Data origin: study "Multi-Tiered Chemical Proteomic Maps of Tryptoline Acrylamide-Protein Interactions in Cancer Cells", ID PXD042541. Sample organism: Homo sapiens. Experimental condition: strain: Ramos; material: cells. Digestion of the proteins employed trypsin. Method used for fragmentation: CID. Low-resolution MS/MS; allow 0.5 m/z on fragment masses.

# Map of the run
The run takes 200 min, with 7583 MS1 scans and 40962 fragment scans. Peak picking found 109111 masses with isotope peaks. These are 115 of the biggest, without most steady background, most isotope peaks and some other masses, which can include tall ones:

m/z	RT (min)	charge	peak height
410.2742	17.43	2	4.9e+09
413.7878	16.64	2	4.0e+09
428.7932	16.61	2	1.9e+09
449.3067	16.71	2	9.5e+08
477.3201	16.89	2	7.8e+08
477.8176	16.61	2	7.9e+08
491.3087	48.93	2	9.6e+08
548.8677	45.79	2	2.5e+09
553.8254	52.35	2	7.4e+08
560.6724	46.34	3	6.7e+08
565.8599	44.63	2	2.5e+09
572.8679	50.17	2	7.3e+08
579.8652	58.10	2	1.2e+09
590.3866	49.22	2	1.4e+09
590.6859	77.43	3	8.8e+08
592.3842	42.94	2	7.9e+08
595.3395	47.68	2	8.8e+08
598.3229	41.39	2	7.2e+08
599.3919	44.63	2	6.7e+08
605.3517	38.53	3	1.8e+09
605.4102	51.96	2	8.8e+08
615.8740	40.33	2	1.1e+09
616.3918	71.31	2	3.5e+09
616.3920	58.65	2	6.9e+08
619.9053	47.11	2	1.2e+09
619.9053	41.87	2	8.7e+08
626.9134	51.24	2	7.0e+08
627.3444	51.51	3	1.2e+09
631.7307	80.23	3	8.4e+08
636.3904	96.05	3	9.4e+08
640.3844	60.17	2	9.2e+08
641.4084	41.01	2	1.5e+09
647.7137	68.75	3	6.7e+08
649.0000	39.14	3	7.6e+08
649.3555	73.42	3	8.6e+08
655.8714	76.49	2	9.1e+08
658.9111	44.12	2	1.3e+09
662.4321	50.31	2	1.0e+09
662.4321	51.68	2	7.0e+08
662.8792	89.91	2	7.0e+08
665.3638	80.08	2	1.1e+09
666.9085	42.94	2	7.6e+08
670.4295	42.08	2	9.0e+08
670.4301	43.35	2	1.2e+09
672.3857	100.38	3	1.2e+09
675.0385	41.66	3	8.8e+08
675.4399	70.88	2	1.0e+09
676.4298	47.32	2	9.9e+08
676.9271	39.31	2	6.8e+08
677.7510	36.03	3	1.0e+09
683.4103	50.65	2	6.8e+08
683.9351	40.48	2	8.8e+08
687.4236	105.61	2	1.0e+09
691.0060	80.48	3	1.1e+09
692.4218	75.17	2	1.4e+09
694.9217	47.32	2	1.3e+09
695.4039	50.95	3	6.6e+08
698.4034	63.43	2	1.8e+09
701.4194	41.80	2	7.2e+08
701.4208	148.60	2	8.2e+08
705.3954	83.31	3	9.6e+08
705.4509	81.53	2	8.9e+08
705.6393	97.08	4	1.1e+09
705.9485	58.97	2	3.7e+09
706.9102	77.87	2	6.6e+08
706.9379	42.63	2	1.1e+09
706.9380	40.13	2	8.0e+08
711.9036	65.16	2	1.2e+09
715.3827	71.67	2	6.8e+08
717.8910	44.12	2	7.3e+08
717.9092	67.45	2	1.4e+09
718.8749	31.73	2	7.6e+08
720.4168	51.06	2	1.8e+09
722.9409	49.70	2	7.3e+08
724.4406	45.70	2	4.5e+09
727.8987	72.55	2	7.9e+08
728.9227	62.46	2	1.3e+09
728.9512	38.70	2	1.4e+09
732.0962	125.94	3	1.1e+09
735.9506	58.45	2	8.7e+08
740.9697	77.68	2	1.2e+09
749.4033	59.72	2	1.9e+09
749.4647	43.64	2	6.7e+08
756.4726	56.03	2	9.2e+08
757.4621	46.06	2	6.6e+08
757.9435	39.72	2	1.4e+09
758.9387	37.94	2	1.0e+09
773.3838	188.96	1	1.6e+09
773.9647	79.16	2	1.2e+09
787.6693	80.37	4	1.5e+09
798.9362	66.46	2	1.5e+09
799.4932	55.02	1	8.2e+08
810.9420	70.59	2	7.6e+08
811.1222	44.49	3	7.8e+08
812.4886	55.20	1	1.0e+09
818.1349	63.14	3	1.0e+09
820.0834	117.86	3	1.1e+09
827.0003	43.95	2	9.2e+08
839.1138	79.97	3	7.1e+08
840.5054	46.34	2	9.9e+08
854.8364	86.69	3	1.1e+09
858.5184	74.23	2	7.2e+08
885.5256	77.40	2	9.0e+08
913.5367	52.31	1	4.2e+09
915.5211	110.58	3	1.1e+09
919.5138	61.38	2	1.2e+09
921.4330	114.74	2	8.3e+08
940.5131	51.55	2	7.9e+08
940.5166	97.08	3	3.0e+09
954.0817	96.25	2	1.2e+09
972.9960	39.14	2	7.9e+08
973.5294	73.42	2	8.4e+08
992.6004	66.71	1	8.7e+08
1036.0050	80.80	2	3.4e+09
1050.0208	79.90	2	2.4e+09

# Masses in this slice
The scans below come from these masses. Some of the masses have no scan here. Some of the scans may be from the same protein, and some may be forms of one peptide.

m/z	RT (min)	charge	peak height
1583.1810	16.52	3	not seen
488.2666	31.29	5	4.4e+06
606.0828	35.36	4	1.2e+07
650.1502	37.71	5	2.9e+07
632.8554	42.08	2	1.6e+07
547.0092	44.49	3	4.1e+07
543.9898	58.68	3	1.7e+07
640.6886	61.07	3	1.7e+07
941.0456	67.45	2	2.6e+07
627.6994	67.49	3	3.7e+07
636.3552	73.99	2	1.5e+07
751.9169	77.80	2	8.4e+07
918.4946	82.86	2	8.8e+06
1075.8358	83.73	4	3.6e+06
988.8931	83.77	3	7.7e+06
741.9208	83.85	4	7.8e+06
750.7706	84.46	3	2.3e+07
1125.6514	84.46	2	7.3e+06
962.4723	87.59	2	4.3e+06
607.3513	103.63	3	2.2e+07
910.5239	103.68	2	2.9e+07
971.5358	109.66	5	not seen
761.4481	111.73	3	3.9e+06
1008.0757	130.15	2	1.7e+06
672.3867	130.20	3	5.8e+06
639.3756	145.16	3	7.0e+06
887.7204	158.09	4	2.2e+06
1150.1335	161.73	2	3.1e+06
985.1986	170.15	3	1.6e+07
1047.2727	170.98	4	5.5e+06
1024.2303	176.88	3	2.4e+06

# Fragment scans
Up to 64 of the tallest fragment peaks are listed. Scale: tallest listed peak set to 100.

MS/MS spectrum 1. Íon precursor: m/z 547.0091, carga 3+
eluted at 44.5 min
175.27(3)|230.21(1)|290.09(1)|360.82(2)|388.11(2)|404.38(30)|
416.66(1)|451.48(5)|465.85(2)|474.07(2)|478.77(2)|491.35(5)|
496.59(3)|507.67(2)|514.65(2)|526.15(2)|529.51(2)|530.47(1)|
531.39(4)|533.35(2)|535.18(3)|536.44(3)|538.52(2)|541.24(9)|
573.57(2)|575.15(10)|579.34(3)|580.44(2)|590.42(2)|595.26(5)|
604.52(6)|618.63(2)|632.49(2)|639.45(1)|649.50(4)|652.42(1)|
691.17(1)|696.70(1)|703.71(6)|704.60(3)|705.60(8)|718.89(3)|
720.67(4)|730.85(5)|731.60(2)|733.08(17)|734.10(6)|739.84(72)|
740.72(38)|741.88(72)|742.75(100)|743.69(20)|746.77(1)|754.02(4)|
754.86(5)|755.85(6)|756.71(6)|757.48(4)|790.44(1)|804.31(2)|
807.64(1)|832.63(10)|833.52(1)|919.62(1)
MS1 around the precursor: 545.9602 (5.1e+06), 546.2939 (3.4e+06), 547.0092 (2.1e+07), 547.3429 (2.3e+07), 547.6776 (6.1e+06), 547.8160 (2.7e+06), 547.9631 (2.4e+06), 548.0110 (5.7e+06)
Proposed peptides: {"(+304.21)-GELVESLK(+304.21)R": 0.99}
Protein: Lipid droplet-regulating VLDL assembly factor AUP1 (AUP1, Q9Y679)
Identified fragments: y1 175.27, y4²⁺ 404.38, b6-H2O²⁺ 451.48, b2 491.35, parent-H2O³⁺ 541.24, y7²⁺ 575.15, b3 604.52, y3 720.67, b8²⁺ 733.08, y4 807.64, b5 832.63, b5 iso1 833.52

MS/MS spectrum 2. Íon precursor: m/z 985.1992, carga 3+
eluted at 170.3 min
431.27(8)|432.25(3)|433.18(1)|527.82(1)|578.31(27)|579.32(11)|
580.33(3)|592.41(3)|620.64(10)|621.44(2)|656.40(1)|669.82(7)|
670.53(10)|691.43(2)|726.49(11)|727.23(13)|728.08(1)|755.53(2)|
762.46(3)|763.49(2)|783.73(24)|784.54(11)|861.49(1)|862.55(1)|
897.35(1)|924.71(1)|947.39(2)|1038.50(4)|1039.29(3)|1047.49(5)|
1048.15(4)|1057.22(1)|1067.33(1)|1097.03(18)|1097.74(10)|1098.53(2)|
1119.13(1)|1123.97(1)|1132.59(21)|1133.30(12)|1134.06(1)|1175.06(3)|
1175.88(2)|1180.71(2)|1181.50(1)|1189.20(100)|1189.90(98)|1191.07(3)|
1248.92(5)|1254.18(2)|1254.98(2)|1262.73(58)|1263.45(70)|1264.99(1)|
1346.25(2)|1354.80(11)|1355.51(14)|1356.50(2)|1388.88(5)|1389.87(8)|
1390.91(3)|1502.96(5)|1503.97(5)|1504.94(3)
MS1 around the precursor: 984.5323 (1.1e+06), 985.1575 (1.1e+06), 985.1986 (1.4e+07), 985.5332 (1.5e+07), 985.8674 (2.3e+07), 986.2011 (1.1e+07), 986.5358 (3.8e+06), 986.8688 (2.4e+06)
Proposed peptides: {"(+304.21)-QHAAVLEEGVLNPETTVVAIFPSPM": 0.99}
Protein: Bifunctional 3'-phosphoadenosine 5'-phosphosulfate synthase 1 (PAPSS1, O43252)
Identified fragments: y4 431.27, y4 iso1 432.25, y5 578.31, y5 iso1 579.32, b9²⁺ 620.64, y6 691.43, b11²⁺ 726.49, y7 762.46, y7 iso1 763.49, b12²⁺ 783.73, b15²⁺ 947.39, b17²⁺ 1047.49, b18²⁺ 1097.03, b19²⁺ 1132.59, y13 1388.88, y14 1502.96, y14 iso1 1503.97

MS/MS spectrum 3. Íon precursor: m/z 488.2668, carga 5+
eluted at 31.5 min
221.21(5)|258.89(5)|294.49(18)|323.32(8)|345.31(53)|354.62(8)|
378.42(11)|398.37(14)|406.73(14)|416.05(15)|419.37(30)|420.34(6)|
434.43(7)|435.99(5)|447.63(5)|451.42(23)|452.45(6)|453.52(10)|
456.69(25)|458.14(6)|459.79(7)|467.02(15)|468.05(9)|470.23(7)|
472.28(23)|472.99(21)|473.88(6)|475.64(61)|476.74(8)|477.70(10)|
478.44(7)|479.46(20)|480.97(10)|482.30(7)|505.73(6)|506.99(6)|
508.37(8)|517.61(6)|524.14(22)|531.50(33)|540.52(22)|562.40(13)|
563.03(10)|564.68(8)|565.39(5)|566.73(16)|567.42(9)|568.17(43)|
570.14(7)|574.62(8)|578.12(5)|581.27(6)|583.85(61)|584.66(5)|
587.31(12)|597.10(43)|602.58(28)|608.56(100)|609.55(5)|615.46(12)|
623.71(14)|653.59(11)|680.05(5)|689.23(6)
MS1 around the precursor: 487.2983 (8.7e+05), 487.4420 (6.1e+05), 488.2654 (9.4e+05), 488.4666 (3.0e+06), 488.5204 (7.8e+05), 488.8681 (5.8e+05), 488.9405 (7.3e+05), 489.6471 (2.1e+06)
Proposed peptides: {"(+304.21)-NPVHN(+0.98)GHALLM(+15.99)QDTHK(+304.21)": 0.85, "(+304.21)-N(+0.98)PVHNGHALLM(+15.99)QDTHK(+304.21)": 0.05}
The peaks do not settle the modification site.
Protein: Bifunctional 3'-phosphoadenosine 5'-phosphosulfate synthase 1 (PAPSS1, O43252)
Identified fragments for the leading candidate: y3²⁺ 345.31, b1 419.37, b1 iso1 420.34, y1 451.42, y1 iso1 452.45, b7²⁺ 531.50, y6²⁺ 540.52, b8²⁺ 566.73, b13³⁺ 583.85, a3 587.31, y7²⁺ 597.10, y13³⁺ 608.56, b3 615.46, b9²⁺ 623.71, y8²⁺ 653.59

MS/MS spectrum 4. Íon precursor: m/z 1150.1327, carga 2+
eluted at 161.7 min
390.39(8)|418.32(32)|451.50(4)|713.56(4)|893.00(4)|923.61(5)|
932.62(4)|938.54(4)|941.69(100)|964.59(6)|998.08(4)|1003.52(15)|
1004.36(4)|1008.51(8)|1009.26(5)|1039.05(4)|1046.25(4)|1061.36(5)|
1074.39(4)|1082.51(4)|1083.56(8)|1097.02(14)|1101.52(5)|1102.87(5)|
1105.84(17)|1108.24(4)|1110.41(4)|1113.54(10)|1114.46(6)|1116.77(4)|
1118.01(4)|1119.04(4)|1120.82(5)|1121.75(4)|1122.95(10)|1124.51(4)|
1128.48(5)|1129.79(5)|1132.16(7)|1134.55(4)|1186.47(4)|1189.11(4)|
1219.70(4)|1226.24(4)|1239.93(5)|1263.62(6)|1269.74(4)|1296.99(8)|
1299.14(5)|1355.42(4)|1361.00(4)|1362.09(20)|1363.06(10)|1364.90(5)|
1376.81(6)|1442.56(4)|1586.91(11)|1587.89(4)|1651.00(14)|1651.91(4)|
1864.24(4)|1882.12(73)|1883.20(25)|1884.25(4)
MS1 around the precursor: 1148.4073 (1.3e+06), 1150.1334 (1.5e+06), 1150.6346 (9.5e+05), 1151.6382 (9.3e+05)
Proposed peptides: {"(+304.21)-LPPTPLLLFPEEEATN(+0.98)GR": 0.50}
Protein: Lipid droplet-regulating VLDL assembly factor AUP1 (AUP1, Q9Y679), if the peptide is right
Identified fragments: a1 390.39, b1 418.32, b4 713.56, y16²⁺ 893.00, b6 923.61, y17²⁺ 941.69, y9 1003.52, y9 iso1 1004.36, y11 1263.62, b9 1296.99, y12 1376.81, y14 1586.91, y14 iso1 1587.89, y17 1882.12, y17 iso1 1883.20

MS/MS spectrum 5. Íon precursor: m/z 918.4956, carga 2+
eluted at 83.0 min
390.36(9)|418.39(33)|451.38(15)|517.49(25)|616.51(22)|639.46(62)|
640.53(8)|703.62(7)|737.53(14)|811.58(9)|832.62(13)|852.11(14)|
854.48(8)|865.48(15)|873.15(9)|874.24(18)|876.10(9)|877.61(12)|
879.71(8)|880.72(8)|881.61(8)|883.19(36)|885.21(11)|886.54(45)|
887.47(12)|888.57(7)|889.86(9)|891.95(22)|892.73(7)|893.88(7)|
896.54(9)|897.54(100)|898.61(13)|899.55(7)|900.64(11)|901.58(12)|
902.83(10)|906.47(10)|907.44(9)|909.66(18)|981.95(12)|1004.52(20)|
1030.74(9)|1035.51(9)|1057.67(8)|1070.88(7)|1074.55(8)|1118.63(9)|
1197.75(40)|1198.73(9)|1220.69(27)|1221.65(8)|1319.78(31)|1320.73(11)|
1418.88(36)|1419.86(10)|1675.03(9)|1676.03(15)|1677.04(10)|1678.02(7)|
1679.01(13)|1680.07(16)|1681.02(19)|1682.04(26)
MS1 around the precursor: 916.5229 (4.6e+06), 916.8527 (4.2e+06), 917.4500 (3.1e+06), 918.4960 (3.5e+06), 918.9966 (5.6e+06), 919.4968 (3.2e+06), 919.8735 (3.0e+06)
Proposed peptides: {"(+304.21)-LVVSESYDTYISR": 0.99}
Protein: Ubiquitin-associated and SH3 domain-containing protein B (UBASH3B, Q8TF42)
Identified fragments: a1 390.36, b1 418.39, b2 517.49, b3 616.51, y5 639.46, y5 iso1 640.53, b4 703.62, y6-NH3 737.53, b5 832.62, b6-H2O 901.58, parent-H2O²⁺ 909.66, y8 1004.52, b8 1197.75, b8 iso1 1198.73, y10 1220.69, y10 iso1 1221.65, y11 1319.78, y11 iso1 1320.73, y12 1418.88, y12 iso1 1419.86

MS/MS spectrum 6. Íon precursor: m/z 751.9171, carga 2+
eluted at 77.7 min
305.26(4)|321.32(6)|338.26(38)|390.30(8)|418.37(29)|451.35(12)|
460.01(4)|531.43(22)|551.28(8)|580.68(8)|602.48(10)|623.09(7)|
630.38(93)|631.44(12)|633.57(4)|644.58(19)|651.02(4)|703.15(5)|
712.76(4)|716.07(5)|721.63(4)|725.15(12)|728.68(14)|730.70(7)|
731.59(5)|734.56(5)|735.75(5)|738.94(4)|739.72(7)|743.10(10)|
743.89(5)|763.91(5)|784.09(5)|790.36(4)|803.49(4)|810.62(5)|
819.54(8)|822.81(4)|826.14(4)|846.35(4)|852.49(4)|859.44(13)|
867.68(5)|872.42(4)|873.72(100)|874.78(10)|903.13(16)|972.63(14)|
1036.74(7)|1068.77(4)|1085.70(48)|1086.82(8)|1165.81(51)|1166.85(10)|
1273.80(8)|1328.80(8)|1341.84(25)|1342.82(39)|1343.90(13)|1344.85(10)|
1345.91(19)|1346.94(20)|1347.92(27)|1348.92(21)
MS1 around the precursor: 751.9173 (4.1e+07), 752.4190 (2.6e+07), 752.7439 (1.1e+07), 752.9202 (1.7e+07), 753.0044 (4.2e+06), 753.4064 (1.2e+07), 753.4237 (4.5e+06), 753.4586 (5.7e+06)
Proposed peptides: {"(+304.21)-ILLNDYEYR": 0.99}
Protein: Afadin- and alpha-actinin-binding protein (SSX2IP, Q9Y2D8)
Identified fragments: y2-NH3 321.32, y2 338.26, a1 390.30, b1 418.37, b2 531.43, y4 630.38, y4 iso1 631.44, b3 644.58, a4 730.70, parent-H2O²⁺ 743.10, y6 859.44, b5 873.72, b5 iso1 874.78, y7 972.63, b6 1036.74, y8 1085.70, y8 iso1 1086.82, b7 1165.81, b7 iso1 1166.85, b8 1328.80

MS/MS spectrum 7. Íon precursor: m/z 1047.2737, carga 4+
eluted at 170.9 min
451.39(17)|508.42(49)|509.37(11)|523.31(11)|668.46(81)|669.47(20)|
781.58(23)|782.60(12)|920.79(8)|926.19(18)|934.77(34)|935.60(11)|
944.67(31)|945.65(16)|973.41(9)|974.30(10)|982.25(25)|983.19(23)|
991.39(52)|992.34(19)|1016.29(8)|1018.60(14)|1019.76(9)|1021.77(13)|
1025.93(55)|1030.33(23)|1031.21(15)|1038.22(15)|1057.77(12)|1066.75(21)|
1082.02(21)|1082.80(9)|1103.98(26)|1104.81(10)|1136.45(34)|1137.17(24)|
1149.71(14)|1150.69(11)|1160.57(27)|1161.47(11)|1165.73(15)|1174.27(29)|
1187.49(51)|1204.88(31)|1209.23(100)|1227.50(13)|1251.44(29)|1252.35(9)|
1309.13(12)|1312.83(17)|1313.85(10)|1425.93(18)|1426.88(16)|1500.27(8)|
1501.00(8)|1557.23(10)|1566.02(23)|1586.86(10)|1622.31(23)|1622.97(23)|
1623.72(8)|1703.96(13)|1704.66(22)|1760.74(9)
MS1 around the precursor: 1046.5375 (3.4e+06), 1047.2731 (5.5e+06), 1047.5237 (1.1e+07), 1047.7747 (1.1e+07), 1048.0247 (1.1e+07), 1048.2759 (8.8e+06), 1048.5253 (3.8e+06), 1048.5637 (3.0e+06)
Proposed peptides: no peptide assigned

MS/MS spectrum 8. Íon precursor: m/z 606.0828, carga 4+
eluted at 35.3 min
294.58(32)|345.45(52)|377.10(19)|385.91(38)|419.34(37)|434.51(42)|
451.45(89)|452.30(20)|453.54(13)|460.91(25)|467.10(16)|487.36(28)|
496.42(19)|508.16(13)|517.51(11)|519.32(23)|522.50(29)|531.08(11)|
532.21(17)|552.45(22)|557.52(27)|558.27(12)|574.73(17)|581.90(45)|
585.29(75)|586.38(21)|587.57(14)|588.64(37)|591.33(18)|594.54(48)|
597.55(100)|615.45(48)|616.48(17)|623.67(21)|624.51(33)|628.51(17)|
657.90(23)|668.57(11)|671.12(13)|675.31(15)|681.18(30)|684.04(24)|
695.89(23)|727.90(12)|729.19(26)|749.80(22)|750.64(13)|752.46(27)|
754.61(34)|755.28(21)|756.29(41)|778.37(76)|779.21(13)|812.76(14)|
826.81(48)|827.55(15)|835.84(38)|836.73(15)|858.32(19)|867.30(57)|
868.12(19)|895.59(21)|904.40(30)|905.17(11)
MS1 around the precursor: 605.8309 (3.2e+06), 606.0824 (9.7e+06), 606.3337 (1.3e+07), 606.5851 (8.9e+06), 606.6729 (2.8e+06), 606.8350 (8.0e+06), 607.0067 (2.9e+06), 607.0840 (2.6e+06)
Compared with scan 3, the neutral mass is about 16.00 Da lighter. Shared peaks include that scan's b1, b3, b9²⁺, y1 and y3²⁺.
Proposed peptides: {"(+304.21)-NPVHN(+0.98)GHALLMQDTHK(+304.21)": 0.80}
Protein: Bifunctional 3'-phosphoadenosine 5'-phosphosulfate synthase 1 (PAPSS1, O43252), if the peptide is right
Identified fragments: y3²⁺ 345.45, b1 419.34, b5²⁺ 434.51, y1 451.45, y1 iso1 452.30, y2 588.64, b3 615.45, b3 iso1 616.48, b9²⁺ 623.67, y9²⁺ 681.18, y10²⁺ 749.80, b4 752.46, y11²⁺ 778.37, y12²⁺ 835.84, b13²⁺ 867.30, y13²⁺ 904.40

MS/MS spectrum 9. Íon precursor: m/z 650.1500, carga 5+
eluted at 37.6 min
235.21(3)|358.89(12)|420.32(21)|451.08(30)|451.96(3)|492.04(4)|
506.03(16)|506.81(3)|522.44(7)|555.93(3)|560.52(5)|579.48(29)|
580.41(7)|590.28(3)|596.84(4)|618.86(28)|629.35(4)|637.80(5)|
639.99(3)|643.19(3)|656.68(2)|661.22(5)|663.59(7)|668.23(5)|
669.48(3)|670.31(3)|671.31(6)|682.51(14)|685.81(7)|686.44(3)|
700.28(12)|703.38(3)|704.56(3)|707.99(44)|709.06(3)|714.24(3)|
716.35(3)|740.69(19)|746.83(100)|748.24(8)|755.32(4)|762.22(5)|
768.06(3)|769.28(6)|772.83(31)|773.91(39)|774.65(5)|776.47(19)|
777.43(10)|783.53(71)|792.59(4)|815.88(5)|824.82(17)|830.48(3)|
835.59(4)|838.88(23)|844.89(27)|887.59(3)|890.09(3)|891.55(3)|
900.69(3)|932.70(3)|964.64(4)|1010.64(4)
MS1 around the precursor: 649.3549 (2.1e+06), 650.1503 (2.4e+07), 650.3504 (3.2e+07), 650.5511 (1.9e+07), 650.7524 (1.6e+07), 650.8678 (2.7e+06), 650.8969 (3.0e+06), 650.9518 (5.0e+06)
Proposed peptides: {"(+304.21)-DPAGMPHPETGK(+304.21)DLYEPSHGAK(+304.21)": 0.99}
Protein: Bifunctional 3'-phosphoadenosine 5'-phosphosulfate synthase 1 (PAPSS1, O43252)
Identified fragments: y4²⁺ 358.89, b1 420.32, y6²⁺ 451.08, b7²⁺ 506.03, y2 522.44, y3 579.48, y3 iso1 580.41, b9²⁺ 618.86, y15³⁺ 746.83, b5 776.47, b5 iso1 777.43, b16³⁺ 783.53, y17³⁺ 824.82, b18³⁺ 844.89, y6 900.69, b7 1010.64

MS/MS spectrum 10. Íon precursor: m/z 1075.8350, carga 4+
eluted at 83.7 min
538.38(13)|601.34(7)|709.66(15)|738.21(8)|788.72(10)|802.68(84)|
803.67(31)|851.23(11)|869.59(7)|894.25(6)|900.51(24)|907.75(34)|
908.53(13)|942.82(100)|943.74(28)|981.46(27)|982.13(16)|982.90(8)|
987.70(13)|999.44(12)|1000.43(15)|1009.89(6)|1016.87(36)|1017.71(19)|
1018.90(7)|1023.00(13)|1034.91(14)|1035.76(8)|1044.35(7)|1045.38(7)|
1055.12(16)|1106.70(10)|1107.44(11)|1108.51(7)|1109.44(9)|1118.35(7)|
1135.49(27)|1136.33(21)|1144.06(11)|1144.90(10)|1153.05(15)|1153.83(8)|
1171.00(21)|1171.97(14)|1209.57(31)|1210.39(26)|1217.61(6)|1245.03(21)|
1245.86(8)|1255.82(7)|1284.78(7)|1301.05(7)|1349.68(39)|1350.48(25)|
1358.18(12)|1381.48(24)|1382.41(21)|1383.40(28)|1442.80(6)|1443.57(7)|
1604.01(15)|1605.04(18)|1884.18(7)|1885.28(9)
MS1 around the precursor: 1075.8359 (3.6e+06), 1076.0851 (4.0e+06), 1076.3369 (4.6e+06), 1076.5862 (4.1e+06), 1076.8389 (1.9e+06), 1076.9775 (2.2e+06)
Proposed peptides: {"(+304.21)-TK(+304.21)EYASEGEPLFAGGSAIPK(+304.21)EENLSEDSK(+304.21)": 0.99}
Protein: Sex comb on midleg-like protein 2 (SCML2, Q9UQR0)
Identified fragments: y2 538.38, b5²⁺ 601.34, b7²⁺ 709.66, b8²⁺ or y15³⁺ 738.21, b9²⁺ 802.68, b10²⁺ 851.23, y5 869.59, b11²⁺ 907.75, y21³⁺ or y11²⁺ 942.82, b12²⁺ 981.46, b13²⁺ 1016.87, y13²⁺ 1034.91, b14²⁺ 1045.38, y15²⁺ 1106.70, y16²⁺ 1135.49, b17-NH3²⁺ or b17-H2O²⁺ 1144.06, b17²⁺ 1153.05, y17²⁺ 1171.00, b18²⁺ 1209.57, y19²⁺ 1301.05, y20²⁺ 1349.68, b9 1604.01, b9 iso1 1605.04, y11 1884.18, y11 iso1 1885.28

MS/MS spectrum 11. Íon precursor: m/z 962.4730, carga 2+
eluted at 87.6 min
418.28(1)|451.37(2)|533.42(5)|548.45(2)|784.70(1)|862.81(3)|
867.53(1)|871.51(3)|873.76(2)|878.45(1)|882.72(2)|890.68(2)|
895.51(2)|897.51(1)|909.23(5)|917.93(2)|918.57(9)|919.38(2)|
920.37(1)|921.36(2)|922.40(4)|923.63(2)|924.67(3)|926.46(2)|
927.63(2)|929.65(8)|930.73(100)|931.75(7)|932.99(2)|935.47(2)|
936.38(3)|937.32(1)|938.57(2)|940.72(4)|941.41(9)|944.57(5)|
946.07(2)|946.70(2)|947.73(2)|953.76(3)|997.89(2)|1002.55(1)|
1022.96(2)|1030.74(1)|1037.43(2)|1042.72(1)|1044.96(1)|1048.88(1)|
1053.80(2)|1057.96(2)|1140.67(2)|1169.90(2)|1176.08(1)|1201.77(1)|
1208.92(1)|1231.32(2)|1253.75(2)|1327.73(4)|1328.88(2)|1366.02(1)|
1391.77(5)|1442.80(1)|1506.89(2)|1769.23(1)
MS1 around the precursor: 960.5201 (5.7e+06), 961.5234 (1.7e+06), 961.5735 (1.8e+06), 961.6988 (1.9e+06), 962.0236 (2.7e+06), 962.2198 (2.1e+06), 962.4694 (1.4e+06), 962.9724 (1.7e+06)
Proposed peptides: {"(+304.21)-LDGC(+57.02)TAFALM(+15.99)YEGR": 0.90}
Protein: Bifunctional 3'-phosphoadenosine 5'-phosphosulfate synthase 1 (PAPSS1, O43252)
Identified fragments: b2 533.42, b6 922.40, parent-H2O²⁺ 953.76, b9 1253.75, y12 1391.77

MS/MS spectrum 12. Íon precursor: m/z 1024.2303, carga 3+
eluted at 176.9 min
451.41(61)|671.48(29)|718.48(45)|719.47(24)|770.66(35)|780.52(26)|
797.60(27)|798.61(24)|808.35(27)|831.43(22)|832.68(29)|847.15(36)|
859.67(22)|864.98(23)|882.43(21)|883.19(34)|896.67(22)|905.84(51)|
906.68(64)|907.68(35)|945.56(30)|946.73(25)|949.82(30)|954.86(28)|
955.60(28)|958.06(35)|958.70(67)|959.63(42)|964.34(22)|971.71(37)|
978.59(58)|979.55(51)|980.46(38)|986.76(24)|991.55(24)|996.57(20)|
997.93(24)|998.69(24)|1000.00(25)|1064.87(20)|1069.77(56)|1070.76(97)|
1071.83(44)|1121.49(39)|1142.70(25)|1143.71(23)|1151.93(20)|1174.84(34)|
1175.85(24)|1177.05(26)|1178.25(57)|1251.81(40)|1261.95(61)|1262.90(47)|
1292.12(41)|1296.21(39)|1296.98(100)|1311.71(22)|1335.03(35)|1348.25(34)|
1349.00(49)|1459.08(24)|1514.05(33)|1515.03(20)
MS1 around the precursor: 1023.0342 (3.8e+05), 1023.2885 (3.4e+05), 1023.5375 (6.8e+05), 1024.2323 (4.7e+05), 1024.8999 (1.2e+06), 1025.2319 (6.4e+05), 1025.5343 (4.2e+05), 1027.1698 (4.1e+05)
Proposed peptides: {"(+304.21)-QQNLAVSESPVTPSALAELLDLLDSR": 0.60}
Protein: Glutamyl-tRNA(Gln) amidotransferase subunit B, mitochondrial (GATB, O75879), if the peptide is right
Identified fragments: y6 718.48, y6 iso1 719.47, y7 831.43, b5 859.67, y17-H2O²⁺ 896.67, y17²⁺ 905.84, b6 958.70, b6 iso1 959.63, b16²⁺ 964.34, b17²⁺ 1000.00, b8 1174.84, b8 iso1 1175.85, b9 1261.95, b9 iso1 1262.90, b23²⁺ 1348.25

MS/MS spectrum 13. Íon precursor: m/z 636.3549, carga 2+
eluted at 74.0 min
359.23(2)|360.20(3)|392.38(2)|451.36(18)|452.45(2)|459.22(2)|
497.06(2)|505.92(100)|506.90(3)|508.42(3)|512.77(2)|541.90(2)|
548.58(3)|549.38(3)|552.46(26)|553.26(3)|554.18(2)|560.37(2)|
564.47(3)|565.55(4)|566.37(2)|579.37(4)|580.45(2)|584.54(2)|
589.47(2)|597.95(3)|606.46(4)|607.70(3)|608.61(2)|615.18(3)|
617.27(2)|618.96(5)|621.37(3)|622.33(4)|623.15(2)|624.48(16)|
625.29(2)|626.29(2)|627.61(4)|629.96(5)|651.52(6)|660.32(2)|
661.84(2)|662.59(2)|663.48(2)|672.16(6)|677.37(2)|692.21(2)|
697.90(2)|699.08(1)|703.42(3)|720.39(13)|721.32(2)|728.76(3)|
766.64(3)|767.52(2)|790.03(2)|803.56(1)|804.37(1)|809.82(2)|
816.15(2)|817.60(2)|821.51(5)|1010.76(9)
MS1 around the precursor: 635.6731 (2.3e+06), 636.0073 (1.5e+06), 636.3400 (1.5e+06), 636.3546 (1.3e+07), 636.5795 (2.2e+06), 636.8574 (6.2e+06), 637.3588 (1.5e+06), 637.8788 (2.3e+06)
Proposed peptides: {"NFPFDVTK(+304.21)": 0.99}
Protein: RNA-binding protein 12B (RBM12B, Q8IXT5)
Identified fragments: y1 451.36, y1 iso1 452.45, y6²⁺ 505.92, y2 552.46, y7²⁺ 579.37, b5 621.37, y3 651.52, b6-NH3 703.42, b6 720.39, b6 iso1 721.32, y4 766.64, y4 iso1 767.52, b7 821.51, y6 1010.76

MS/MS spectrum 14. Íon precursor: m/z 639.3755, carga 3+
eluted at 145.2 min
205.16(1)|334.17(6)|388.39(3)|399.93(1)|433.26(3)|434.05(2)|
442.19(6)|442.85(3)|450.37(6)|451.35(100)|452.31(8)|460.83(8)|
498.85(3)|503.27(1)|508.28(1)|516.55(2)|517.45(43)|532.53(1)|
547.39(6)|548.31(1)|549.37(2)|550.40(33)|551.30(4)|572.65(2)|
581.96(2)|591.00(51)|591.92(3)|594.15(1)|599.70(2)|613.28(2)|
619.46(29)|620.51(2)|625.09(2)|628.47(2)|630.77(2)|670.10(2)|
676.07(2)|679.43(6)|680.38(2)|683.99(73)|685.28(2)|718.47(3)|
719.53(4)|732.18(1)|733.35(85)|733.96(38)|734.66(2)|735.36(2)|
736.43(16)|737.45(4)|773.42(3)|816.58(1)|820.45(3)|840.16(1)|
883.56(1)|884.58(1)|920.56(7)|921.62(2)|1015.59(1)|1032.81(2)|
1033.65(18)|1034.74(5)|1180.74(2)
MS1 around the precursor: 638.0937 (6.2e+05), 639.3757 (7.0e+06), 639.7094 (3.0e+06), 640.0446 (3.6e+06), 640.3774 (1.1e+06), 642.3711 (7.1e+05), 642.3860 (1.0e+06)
Proposed peptides: {"(+304.21)-EIPEFLFGEVK(+304.21)": 0.99}
Protein: Protein KRBA1 (KRBA1, A5PL33)
Identified fragments: y5²⁺ 442.19, y1 451.35, y1 iso1 452.31, b5²⁺ 460.83, y6²⁺ 498.85, b6²⁺ 517.45, b2 547.39, b2 iso1 548.31, y2 550.40, y2 iso1 551.30, y7²⁺ 572.65, b7-H2O²⁺ 581.96, b7²⁺ 591.00, b8²⁺ 619.46, y3 679.43, y3 iso1 680.38, b9²⁺ 683.99, y9²⁺ 685.28, y4-H2O 718.47, y4-NH3 719.53, b10²⁺ 733.35, y4 736.43, y4 iso1 737.45, b4 773.42, y5 883.56, b5 920.56, b5 iso1 921.62, b6 1033.65, b6 iso1 1034.74, b7 1180.74

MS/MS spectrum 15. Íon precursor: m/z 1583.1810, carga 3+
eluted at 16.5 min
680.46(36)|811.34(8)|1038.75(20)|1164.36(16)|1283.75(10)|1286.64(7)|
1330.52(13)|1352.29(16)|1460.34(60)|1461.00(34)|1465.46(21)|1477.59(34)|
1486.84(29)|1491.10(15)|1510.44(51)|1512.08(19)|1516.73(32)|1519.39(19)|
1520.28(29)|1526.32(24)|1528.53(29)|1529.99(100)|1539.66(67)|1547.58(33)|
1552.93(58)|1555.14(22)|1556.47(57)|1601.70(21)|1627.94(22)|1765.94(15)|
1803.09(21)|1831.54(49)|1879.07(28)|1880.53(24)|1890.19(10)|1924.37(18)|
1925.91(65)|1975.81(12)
Proposed peptides: unknown

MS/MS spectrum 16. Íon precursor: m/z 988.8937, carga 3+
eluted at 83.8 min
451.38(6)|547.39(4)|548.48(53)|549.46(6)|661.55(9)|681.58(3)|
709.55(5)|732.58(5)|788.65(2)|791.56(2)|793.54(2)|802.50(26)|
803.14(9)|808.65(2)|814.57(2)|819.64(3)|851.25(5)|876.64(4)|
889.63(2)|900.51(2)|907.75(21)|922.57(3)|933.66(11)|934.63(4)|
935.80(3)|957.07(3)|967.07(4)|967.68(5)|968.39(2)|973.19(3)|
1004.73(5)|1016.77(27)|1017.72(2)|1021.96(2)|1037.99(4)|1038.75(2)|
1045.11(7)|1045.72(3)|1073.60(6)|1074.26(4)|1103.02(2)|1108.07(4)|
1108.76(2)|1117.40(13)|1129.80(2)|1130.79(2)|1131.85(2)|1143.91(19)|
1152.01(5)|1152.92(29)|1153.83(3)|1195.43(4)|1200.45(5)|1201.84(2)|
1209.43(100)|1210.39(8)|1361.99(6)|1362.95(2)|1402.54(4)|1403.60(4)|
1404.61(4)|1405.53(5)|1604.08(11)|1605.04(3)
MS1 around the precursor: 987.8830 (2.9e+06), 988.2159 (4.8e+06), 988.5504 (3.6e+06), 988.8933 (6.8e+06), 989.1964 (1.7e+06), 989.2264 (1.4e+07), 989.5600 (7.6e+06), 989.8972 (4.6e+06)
Relative to scan 10, the neutral mass is about 1335.65 Da lighter. The peaks in common include scan 10's b7²⁺, b9, b10²⁺, b11²⁺, b13²⁺, b14²⁺, b17²⁺ and b18²⁺. Shifted by that mass, divided by the ion's charge: that scan's y11 to 548.48 (y2 here), y20²⁺ to 681.58 (y11²⁺ here).
Proposed peptides: {"(+304.21)-TK(+304.21)EYASEGEPLFAGGSAIPK(+304.21)": 0.99}
Protein: Sex comb on midleg-like protein 2 (SCML2, Q9UQR0)
Identified fragments: y1 451.38, y2 548.48, y2 iso1 549.46, y3 661.55, y11²⁺ 681.58, b7²⁺ 709.55, y4 732.58, b9²⁺ or y5-NH3 802.50, y5 819.64, b10²⁺ 851.25, y6 876.64, b11²⁺ 907.75, y7 933.66, y7 iso1 934.63, b3 967.68, y8 1004.73, b13²⁺ 1016.77, b14²⁺ 1045.11, b15²⁺ 1073.60, b16²⁺ 1117.40, b4 1130.79, b4 iso1 1131.85, b17-H2O²⁺ 1143.91, b17²⁺ 1152.92, b5 1201.84, b18²⁺ 1209.43, y11 1361.99, y11 iso1 1362.95, b9 1604.08, b9 iso1 1605.04

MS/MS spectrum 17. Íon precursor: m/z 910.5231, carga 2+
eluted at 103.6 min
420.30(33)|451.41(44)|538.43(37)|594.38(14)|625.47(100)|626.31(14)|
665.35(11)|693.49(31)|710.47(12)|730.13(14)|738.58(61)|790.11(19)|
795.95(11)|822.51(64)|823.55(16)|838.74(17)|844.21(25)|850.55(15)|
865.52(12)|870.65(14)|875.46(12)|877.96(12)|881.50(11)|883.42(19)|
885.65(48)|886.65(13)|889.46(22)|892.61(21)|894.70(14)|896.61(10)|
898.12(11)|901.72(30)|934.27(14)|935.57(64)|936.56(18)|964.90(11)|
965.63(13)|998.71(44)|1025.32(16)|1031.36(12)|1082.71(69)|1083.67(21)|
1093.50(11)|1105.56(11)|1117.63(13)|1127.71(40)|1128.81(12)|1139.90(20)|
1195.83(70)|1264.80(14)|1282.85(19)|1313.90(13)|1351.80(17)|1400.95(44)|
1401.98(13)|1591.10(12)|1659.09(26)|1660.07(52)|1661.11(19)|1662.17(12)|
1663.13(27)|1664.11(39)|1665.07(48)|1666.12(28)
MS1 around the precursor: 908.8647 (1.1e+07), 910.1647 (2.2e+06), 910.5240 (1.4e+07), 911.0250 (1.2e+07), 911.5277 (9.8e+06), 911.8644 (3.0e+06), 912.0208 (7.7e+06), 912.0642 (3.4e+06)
Proposed peptides: {"(+304.21)-DSSVELFLSSK(+304.21)": 0.99}
Protein: RNA-binding protein 12B (RBM12B, Q8IXT5)
Identified fragments: b1 420.30, y1 451.41, y2 538.43, b3 594.38, y3 625.47, y3 iso1 626.31, b4 693.49, y4 738.58, b5 822.51, b5 iso1 823.55, y5 885.65, y5 iso1 886.65, parent-H2O²⁺ 901.72, b6 935.57, b6 iso1 936.56, y6 998.71, b7 1082.71, b7 iso1 1083.67, y7 1127.71, y7 iso1 1128.81, b8 1195.83, b9-H2O 1264.80, b9 1282.85, y9 1313.90, b10-H2O 1351.80, y10 1400.95, y10 iso1 1401.98

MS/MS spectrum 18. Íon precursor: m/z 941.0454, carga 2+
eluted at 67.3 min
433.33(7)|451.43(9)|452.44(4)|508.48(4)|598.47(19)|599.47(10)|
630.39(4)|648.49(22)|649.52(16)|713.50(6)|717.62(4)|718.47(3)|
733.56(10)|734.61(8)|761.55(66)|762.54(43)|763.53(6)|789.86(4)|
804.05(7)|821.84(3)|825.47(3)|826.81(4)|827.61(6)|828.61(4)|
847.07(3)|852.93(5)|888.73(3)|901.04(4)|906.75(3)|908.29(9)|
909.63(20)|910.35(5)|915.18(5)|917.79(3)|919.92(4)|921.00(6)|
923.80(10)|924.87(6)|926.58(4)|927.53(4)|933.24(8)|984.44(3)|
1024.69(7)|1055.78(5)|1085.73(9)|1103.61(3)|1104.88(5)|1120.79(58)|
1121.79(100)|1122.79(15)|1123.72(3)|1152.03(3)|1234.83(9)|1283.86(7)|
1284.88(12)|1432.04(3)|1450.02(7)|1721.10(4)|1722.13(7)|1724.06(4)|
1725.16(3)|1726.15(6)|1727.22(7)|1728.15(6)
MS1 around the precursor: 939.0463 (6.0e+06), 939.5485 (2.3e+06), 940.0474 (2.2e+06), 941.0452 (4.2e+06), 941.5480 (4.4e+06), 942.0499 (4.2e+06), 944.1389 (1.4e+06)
Proposed peptides: {"(+304.21)-QSQIPPVNDFK(+304.21)": 0.99}
Protein: Sex comb on midleg-like protein 2 (SCML2, Q9UQR0)
Identified fragments: b1 433.33, y1 451.43, y1 iso1 452.44, y2 598.47, b3-H2O 630.39, b3 648.49, y3 713.50, a4 733.56, b4 761.55, y4 827.61, y5-NH3 909.63, y5 926.58, y7-NH3 1103.61, y7 1120.79, b9 1283.86

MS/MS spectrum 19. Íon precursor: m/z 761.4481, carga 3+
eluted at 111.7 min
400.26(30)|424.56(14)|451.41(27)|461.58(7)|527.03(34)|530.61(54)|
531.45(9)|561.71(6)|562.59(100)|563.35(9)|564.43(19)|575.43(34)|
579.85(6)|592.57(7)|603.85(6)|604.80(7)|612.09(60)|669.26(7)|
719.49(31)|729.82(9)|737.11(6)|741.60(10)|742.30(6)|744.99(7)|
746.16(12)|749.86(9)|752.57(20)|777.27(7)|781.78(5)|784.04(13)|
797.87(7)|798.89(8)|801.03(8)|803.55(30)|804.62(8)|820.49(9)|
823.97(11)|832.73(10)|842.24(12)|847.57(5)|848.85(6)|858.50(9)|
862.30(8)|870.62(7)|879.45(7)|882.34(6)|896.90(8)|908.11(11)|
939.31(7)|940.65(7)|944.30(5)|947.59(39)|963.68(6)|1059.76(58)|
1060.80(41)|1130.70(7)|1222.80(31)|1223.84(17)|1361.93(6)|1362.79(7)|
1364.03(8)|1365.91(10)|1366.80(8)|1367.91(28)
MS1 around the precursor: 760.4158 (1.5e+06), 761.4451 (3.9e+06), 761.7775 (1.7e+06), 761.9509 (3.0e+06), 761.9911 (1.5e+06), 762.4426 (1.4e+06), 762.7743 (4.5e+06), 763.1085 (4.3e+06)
Proposed peptides: {"(+304.21)-SEAPSYIAVPDPSVLK(+304.21) picked at isotope +1": 0.50}
Protein: Sex comb on midleg-like protein 2 (SCML2, Q9UQR0), if the peptide is right
Identified fragments: y5²⁺ 424.56, y1 451.41, b7²⁺ 527.03, y7²⁺ 530.61, b8²⁺ 562.59, y2 or a3 564.43, y8²⁺ 579.85, b3 592.57, b9²⁺ 612.09, b13-H2O²⁺ 801.03, y5 847.57, y7 1059.76, y7 iso1 1060.80, b9 1222.80, b9 iso1 1223.84

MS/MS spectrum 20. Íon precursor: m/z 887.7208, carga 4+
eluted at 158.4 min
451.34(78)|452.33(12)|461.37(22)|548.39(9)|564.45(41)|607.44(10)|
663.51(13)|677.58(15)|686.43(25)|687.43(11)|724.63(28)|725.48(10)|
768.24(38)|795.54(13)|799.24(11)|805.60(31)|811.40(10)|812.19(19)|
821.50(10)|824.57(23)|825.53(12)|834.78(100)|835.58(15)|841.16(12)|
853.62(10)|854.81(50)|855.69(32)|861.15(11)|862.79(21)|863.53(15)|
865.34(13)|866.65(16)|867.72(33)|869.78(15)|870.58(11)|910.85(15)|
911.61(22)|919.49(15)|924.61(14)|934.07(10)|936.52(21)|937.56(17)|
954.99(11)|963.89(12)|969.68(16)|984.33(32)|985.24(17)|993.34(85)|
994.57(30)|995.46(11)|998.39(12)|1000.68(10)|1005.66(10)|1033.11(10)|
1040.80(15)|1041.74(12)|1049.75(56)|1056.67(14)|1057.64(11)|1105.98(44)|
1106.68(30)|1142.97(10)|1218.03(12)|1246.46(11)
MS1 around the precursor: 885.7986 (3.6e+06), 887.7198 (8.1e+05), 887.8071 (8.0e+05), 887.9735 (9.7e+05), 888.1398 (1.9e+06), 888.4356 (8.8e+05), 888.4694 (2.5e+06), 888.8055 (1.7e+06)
Proposed peptides: {"(+304.21)-GVPQPSWGPEAQAASASSSPLEALEAC(+57.02)LK(+304.21) picked at isotope +1": 0.98}
Protein: Protein KRBA1 (KRBA1, A5PL33)
Identified fragments: y1 451.34, y1 iso1 452.33, b2 461.37, y2 564.45, b4 686.43, b4 iso1 687.43, y10²⁺ or y3 724.63, y11²⁺ 768.24, y4 795.54, b13²⁺ 805.60, b14²⁺ 841.16, y5 924.61, y15²⁺ 934.07, y16²⁺ 969.68, b7 1056.67, b7 iso1 1057.64, y22²⁺ 1246.46

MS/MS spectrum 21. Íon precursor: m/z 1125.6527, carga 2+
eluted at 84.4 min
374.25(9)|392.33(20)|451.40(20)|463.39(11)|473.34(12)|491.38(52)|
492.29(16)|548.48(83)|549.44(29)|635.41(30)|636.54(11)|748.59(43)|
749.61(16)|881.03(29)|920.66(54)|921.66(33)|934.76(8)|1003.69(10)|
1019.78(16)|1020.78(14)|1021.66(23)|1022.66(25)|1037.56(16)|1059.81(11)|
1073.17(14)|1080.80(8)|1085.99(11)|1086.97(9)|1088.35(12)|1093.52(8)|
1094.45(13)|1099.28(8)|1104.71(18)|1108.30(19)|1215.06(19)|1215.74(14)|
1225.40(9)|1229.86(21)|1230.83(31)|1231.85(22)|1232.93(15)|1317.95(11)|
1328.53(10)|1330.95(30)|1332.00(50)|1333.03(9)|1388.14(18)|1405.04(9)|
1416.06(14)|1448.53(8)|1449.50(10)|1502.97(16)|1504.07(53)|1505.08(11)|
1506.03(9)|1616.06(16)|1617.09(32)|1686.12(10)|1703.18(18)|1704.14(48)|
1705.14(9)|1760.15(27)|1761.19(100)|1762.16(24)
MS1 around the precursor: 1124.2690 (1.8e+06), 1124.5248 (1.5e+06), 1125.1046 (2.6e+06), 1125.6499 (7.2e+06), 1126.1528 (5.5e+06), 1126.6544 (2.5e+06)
Proposed peptides: {"(+304.21)-SVPGTTSSPLVGDISPK(+304.21)": 0.99}
Protein: Sex comb on midleg-like protein 2 (SCML2, Q9UQR0)
Identified fragments: b1 392.33, y1 451.40, a2 463.39, b2-H2O 473.34, b2 491.38, b2 iso1 492.29, y2 548.48, y2 iso1 549.44, y3 635.41, y3 iso1 636.54, y4 748.59, y4 iso1 749.61, y6 920.66, y6 iso1 921.66, b7 934.76, b8-H2O 1003.69, y7 1019.78, b8 1021.66, y9 1229.86, b11 1330.95, b13 1502.97, b14 1616.06, y15 1760.15

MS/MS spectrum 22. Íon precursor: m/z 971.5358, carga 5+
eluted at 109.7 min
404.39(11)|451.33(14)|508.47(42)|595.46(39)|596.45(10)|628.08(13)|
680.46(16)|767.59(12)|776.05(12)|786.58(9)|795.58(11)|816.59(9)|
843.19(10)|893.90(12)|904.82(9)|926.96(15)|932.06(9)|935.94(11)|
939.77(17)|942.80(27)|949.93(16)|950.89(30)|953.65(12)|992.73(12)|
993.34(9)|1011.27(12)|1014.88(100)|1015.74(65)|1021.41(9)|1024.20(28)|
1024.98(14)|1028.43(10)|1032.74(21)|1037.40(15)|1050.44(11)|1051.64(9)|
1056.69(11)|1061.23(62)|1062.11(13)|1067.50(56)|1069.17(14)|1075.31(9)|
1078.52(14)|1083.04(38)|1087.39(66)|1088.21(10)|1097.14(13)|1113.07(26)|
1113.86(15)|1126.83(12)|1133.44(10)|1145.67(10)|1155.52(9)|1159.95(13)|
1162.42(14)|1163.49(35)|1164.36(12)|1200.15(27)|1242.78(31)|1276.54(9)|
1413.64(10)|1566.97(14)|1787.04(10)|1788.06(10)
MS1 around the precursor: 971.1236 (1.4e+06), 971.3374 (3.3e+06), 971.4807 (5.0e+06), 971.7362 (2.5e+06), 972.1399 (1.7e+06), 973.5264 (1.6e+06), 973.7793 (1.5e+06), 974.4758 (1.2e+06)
Proposed peptides: {"(+304.21)-AEGEN(+0.98)RPIATLDLTLEPVTPSQK(+304.21)EPTSLQTC(+57.02)ASLSGK(+304.21) picked at isotope +1": 0.50, "(+304.21)-AEGENRPIATLDLTLEPVTPSQK(+304.21)EPTSLQTC(+57.02)ASLSGK(+304.21) picked at isotope +2": 0.35}
Either deamidation, or the instrument picked a heavier isotope.
Protein: SUMO-interacting motif-containing protein 1 (SIMC1, Q8NDZ2)
Identified fragments for the leading candidate: y1 451.33, y2 508.47, y3 595.46, y3 iso1 596.45, y5 795.58, b14²⁺ 893.90, b15²⁺ 950.89, b16²⁺ 1014.88, y24³⁺ 1056.69, b24³⁺ 1067.50, b18²⁺ 1113.07, b26³⁺ 1133.44, b27³⁺ 1162.42, b19²⁺ 1163.49, b28³⁺ 1200.15, b29³⁺ 1242.78, b30³⁺ 1276.54, b14 1787.04, b14 iso1 1788.06

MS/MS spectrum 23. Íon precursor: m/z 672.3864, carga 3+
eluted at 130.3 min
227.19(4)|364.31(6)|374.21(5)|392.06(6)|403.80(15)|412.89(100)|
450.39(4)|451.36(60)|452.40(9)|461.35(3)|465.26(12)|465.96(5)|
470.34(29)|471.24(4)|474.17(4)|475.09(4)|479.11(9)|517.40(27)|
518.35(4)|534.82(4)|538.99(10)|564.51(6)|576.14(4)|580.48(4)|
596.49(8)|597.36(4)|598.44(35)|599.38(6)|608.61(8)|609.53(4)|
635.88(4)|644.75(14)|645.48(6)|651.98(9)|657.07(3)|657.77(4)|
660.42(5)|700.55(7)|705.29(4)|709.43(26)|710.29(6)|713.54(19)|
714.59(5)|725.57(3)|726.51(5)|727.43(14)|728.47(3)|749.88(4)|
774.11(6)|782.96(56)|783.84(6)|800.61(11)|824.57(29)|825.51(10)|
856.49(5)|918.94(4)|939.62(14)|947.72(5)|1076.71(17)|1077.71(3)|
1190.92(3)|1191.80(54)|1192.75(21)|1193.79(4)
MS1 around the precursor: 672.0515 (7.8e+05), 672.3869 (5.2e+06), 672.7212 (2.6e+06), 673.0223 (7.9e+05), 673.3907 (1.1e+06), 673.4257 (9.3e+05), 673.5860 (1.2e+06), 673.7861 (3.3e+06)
Proposed peptides: {"(+304.21)-LVPVSFEDPEFK(+304.21)": 0.99}
Protein: Isoform ATE1-2 of Arginyl-tRNA--protein transferase 1 (ATE1, O95260-2)
Identified fragments: y3²⁺ 364.31, y4²⁺ 412.89, y1 451.36, y1 iso1 452.40, b6-H2O²⁺ 465.26, y5²⁺ 470.34, b2 517.40, b2 iso1 518.35, y6²⁺ 534.82, b7²⁺ 538.99, y2-H2O 580.48, b3-H2O or b8²⁺ 596.49, y2 598.44, y7²⁺ 608.61, b9-H2O²⁺ 635.88, b9²⁺ 644.75, y8²⁺ 651.98, b10²⁺ or y3-H2O 709.43, b4 713.54, b4 iso1 714.59, y3 727.43, y3 iso1 728.47, y10²⁺ 749.88, b11²⁺ 782.96, b5 800.61, y4 824.57, y4 iso1 825.51, y5 939.62, b6 947.72, b7 1076.71, b7 iso1 1077.71, b8 1191.80, b8 iso1 1192.75

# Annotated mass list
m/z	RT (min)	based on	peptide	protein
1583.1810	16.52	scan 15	unknown	-
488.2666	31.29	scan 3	(+304.21)-NPVHN(+0.98)GHALLM(+15.99)QDTHK(+304.21) (site uncertain)	PAPSS1
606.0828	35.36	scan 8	(+304.21)-NPVHN(+0.98)GHALLMQDTHK(+304.21) (uncertain)	PAPSS1, if the peptide is right
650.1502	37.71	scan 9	(+304.21)-DPAGMPHPETGK(+304.21)DLYEPSHGAK(+304.21)	PAPSS1
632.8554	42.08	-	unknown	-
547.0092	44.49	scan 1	(+304.21)-GELVESLK(+304.21)R	AUP1
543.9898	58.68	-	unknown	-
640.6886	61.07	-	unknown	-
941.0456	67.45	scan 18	(+304.21)-QSQIPPVNDFK(+304.21)	SCML2
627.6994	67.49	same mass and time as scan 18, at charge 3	(+304.21)-QSQIPPVNDFK(+304.21)	SCML2
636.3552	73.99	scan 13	NFPFDVTK(+304.21)	RBM12B
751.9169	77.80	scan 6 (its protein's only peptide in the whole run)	(+304.21)-ILLNDYEYR	SSX2IP (rests on one peptide)
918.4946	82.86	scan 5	(+304.21)-LVVSESYDTYISR	UBASH3B
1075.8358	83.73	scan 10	(+304.21)-TK(+304.21)EYASEGEPLFAGGSAIPK(+304.21)EENLSEDSK(+304.21)	SCML2
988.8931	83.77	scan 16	(+304.21)-TK(+304.21)EYASEGEPLFAGGSAIPK(+304.21)	SCML2
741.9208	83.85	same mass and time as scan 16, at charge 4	(+304.21)-TK(+304.21)EYASEGEPLFAGGSAIPK(+304.21)	SCML2
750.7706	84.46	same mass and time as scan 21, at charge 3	(+304.21)-SVPGTTSSPLVGDISPK(+304.21)	SCML2
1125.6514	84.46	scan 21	(+304.21)-SVPGTTSSPLVGDISPK(+304.21)	SCML2
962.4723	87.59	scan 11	(+304.21)-LDGC(+57.02)TAFALM(+15.99)YEGR	PAPSS1
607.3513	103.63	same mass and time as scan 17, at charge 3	(+304.21)-DSSVELFLSSK(+304.21)	RBM12B
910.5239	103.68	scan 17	(+304.21)-DSSVELFLSSK(+304.21)	RBM12B
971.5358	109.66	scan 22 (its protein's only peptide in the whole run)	(+304.21)-AEGEN(+0.98)RPIATLDLTLEPVTPSQK(+304.21)EPTSLQTC(+57.02)ASLSGK(+304.21) picked at isotope +1 (uncertain)	SIMC1 (rests on one peptide)
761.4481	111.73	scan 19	(+304.21)-SEAPSYIAVPDPSVLK(+304.21) picked at isotope +1 (only a guess)	SCML2, if the peptide is right
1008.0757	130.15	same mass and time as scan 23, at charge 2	(+304.21)-LVPVSFEDPEFK(+304.21)	ATE1
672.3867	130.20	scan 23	(+304.21)-LVPVSFEDPEFK(+304.21)	ATE1
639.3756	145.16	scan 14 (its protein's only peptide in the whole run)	(+304.21)-EIPEFLFGEVK(+304.21)	KRBA1 (rests on one peptide)
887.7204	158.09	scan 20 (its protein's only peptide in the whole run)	(+304.21)-GVPQPSWGPEAQAASASSSPLEALEAC(+57.02)LK(+304.21) picked at isotope +1	KRBA1 (rests on one peptide)
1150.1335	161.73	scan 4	(+304.21)-LPPTPLLLFPEEEATN(+0.98)GR (uncertain)	AUP1, if the peptide is right
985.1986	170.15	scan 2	(+304.21)-QHAAVLEEGVLNPETTVVAIFPSPM	PAPSS1
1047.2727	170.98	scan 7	unknown	-
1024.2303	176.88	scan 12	(+304.21)-QQNLAVSESPVTPSALAELLDLLDSR (uncertain)	GATB, if the peptide is right

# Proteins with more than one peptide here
- Scans 2, 3, 9 and 11: 4 peptides of Bifunctional 3'-phosphoadenosine 5'-phosphosulfate synthase 1 (PAPSS1, O43252). These scans cover residues 320-333, 422-437, 471-495 and 523-544 of its 624 residues. Scan 8 may belong here too.
- Scans 10, 16, 18 and 21: 4 peptides of Sex comb on midleg-like protein 2 (SCML2, Q9UQR0). These scans cover residues 54-64, 517-545 and 576-592 of its 700 residues. Scan 19 may belong here too.
- Scans 13 and 17: 2 peptides of RNA-binding protein 12B (RBM12B, Q8IXT5). These scans cover residues 66-76 and 406-413 of its 1001 residues.
- Scans 14 and 20: 2 peptides of Protein KRBA1 (KRBA1, A5PL33). These scans cover residues 70-80 and 364-392 of its 1030 residues.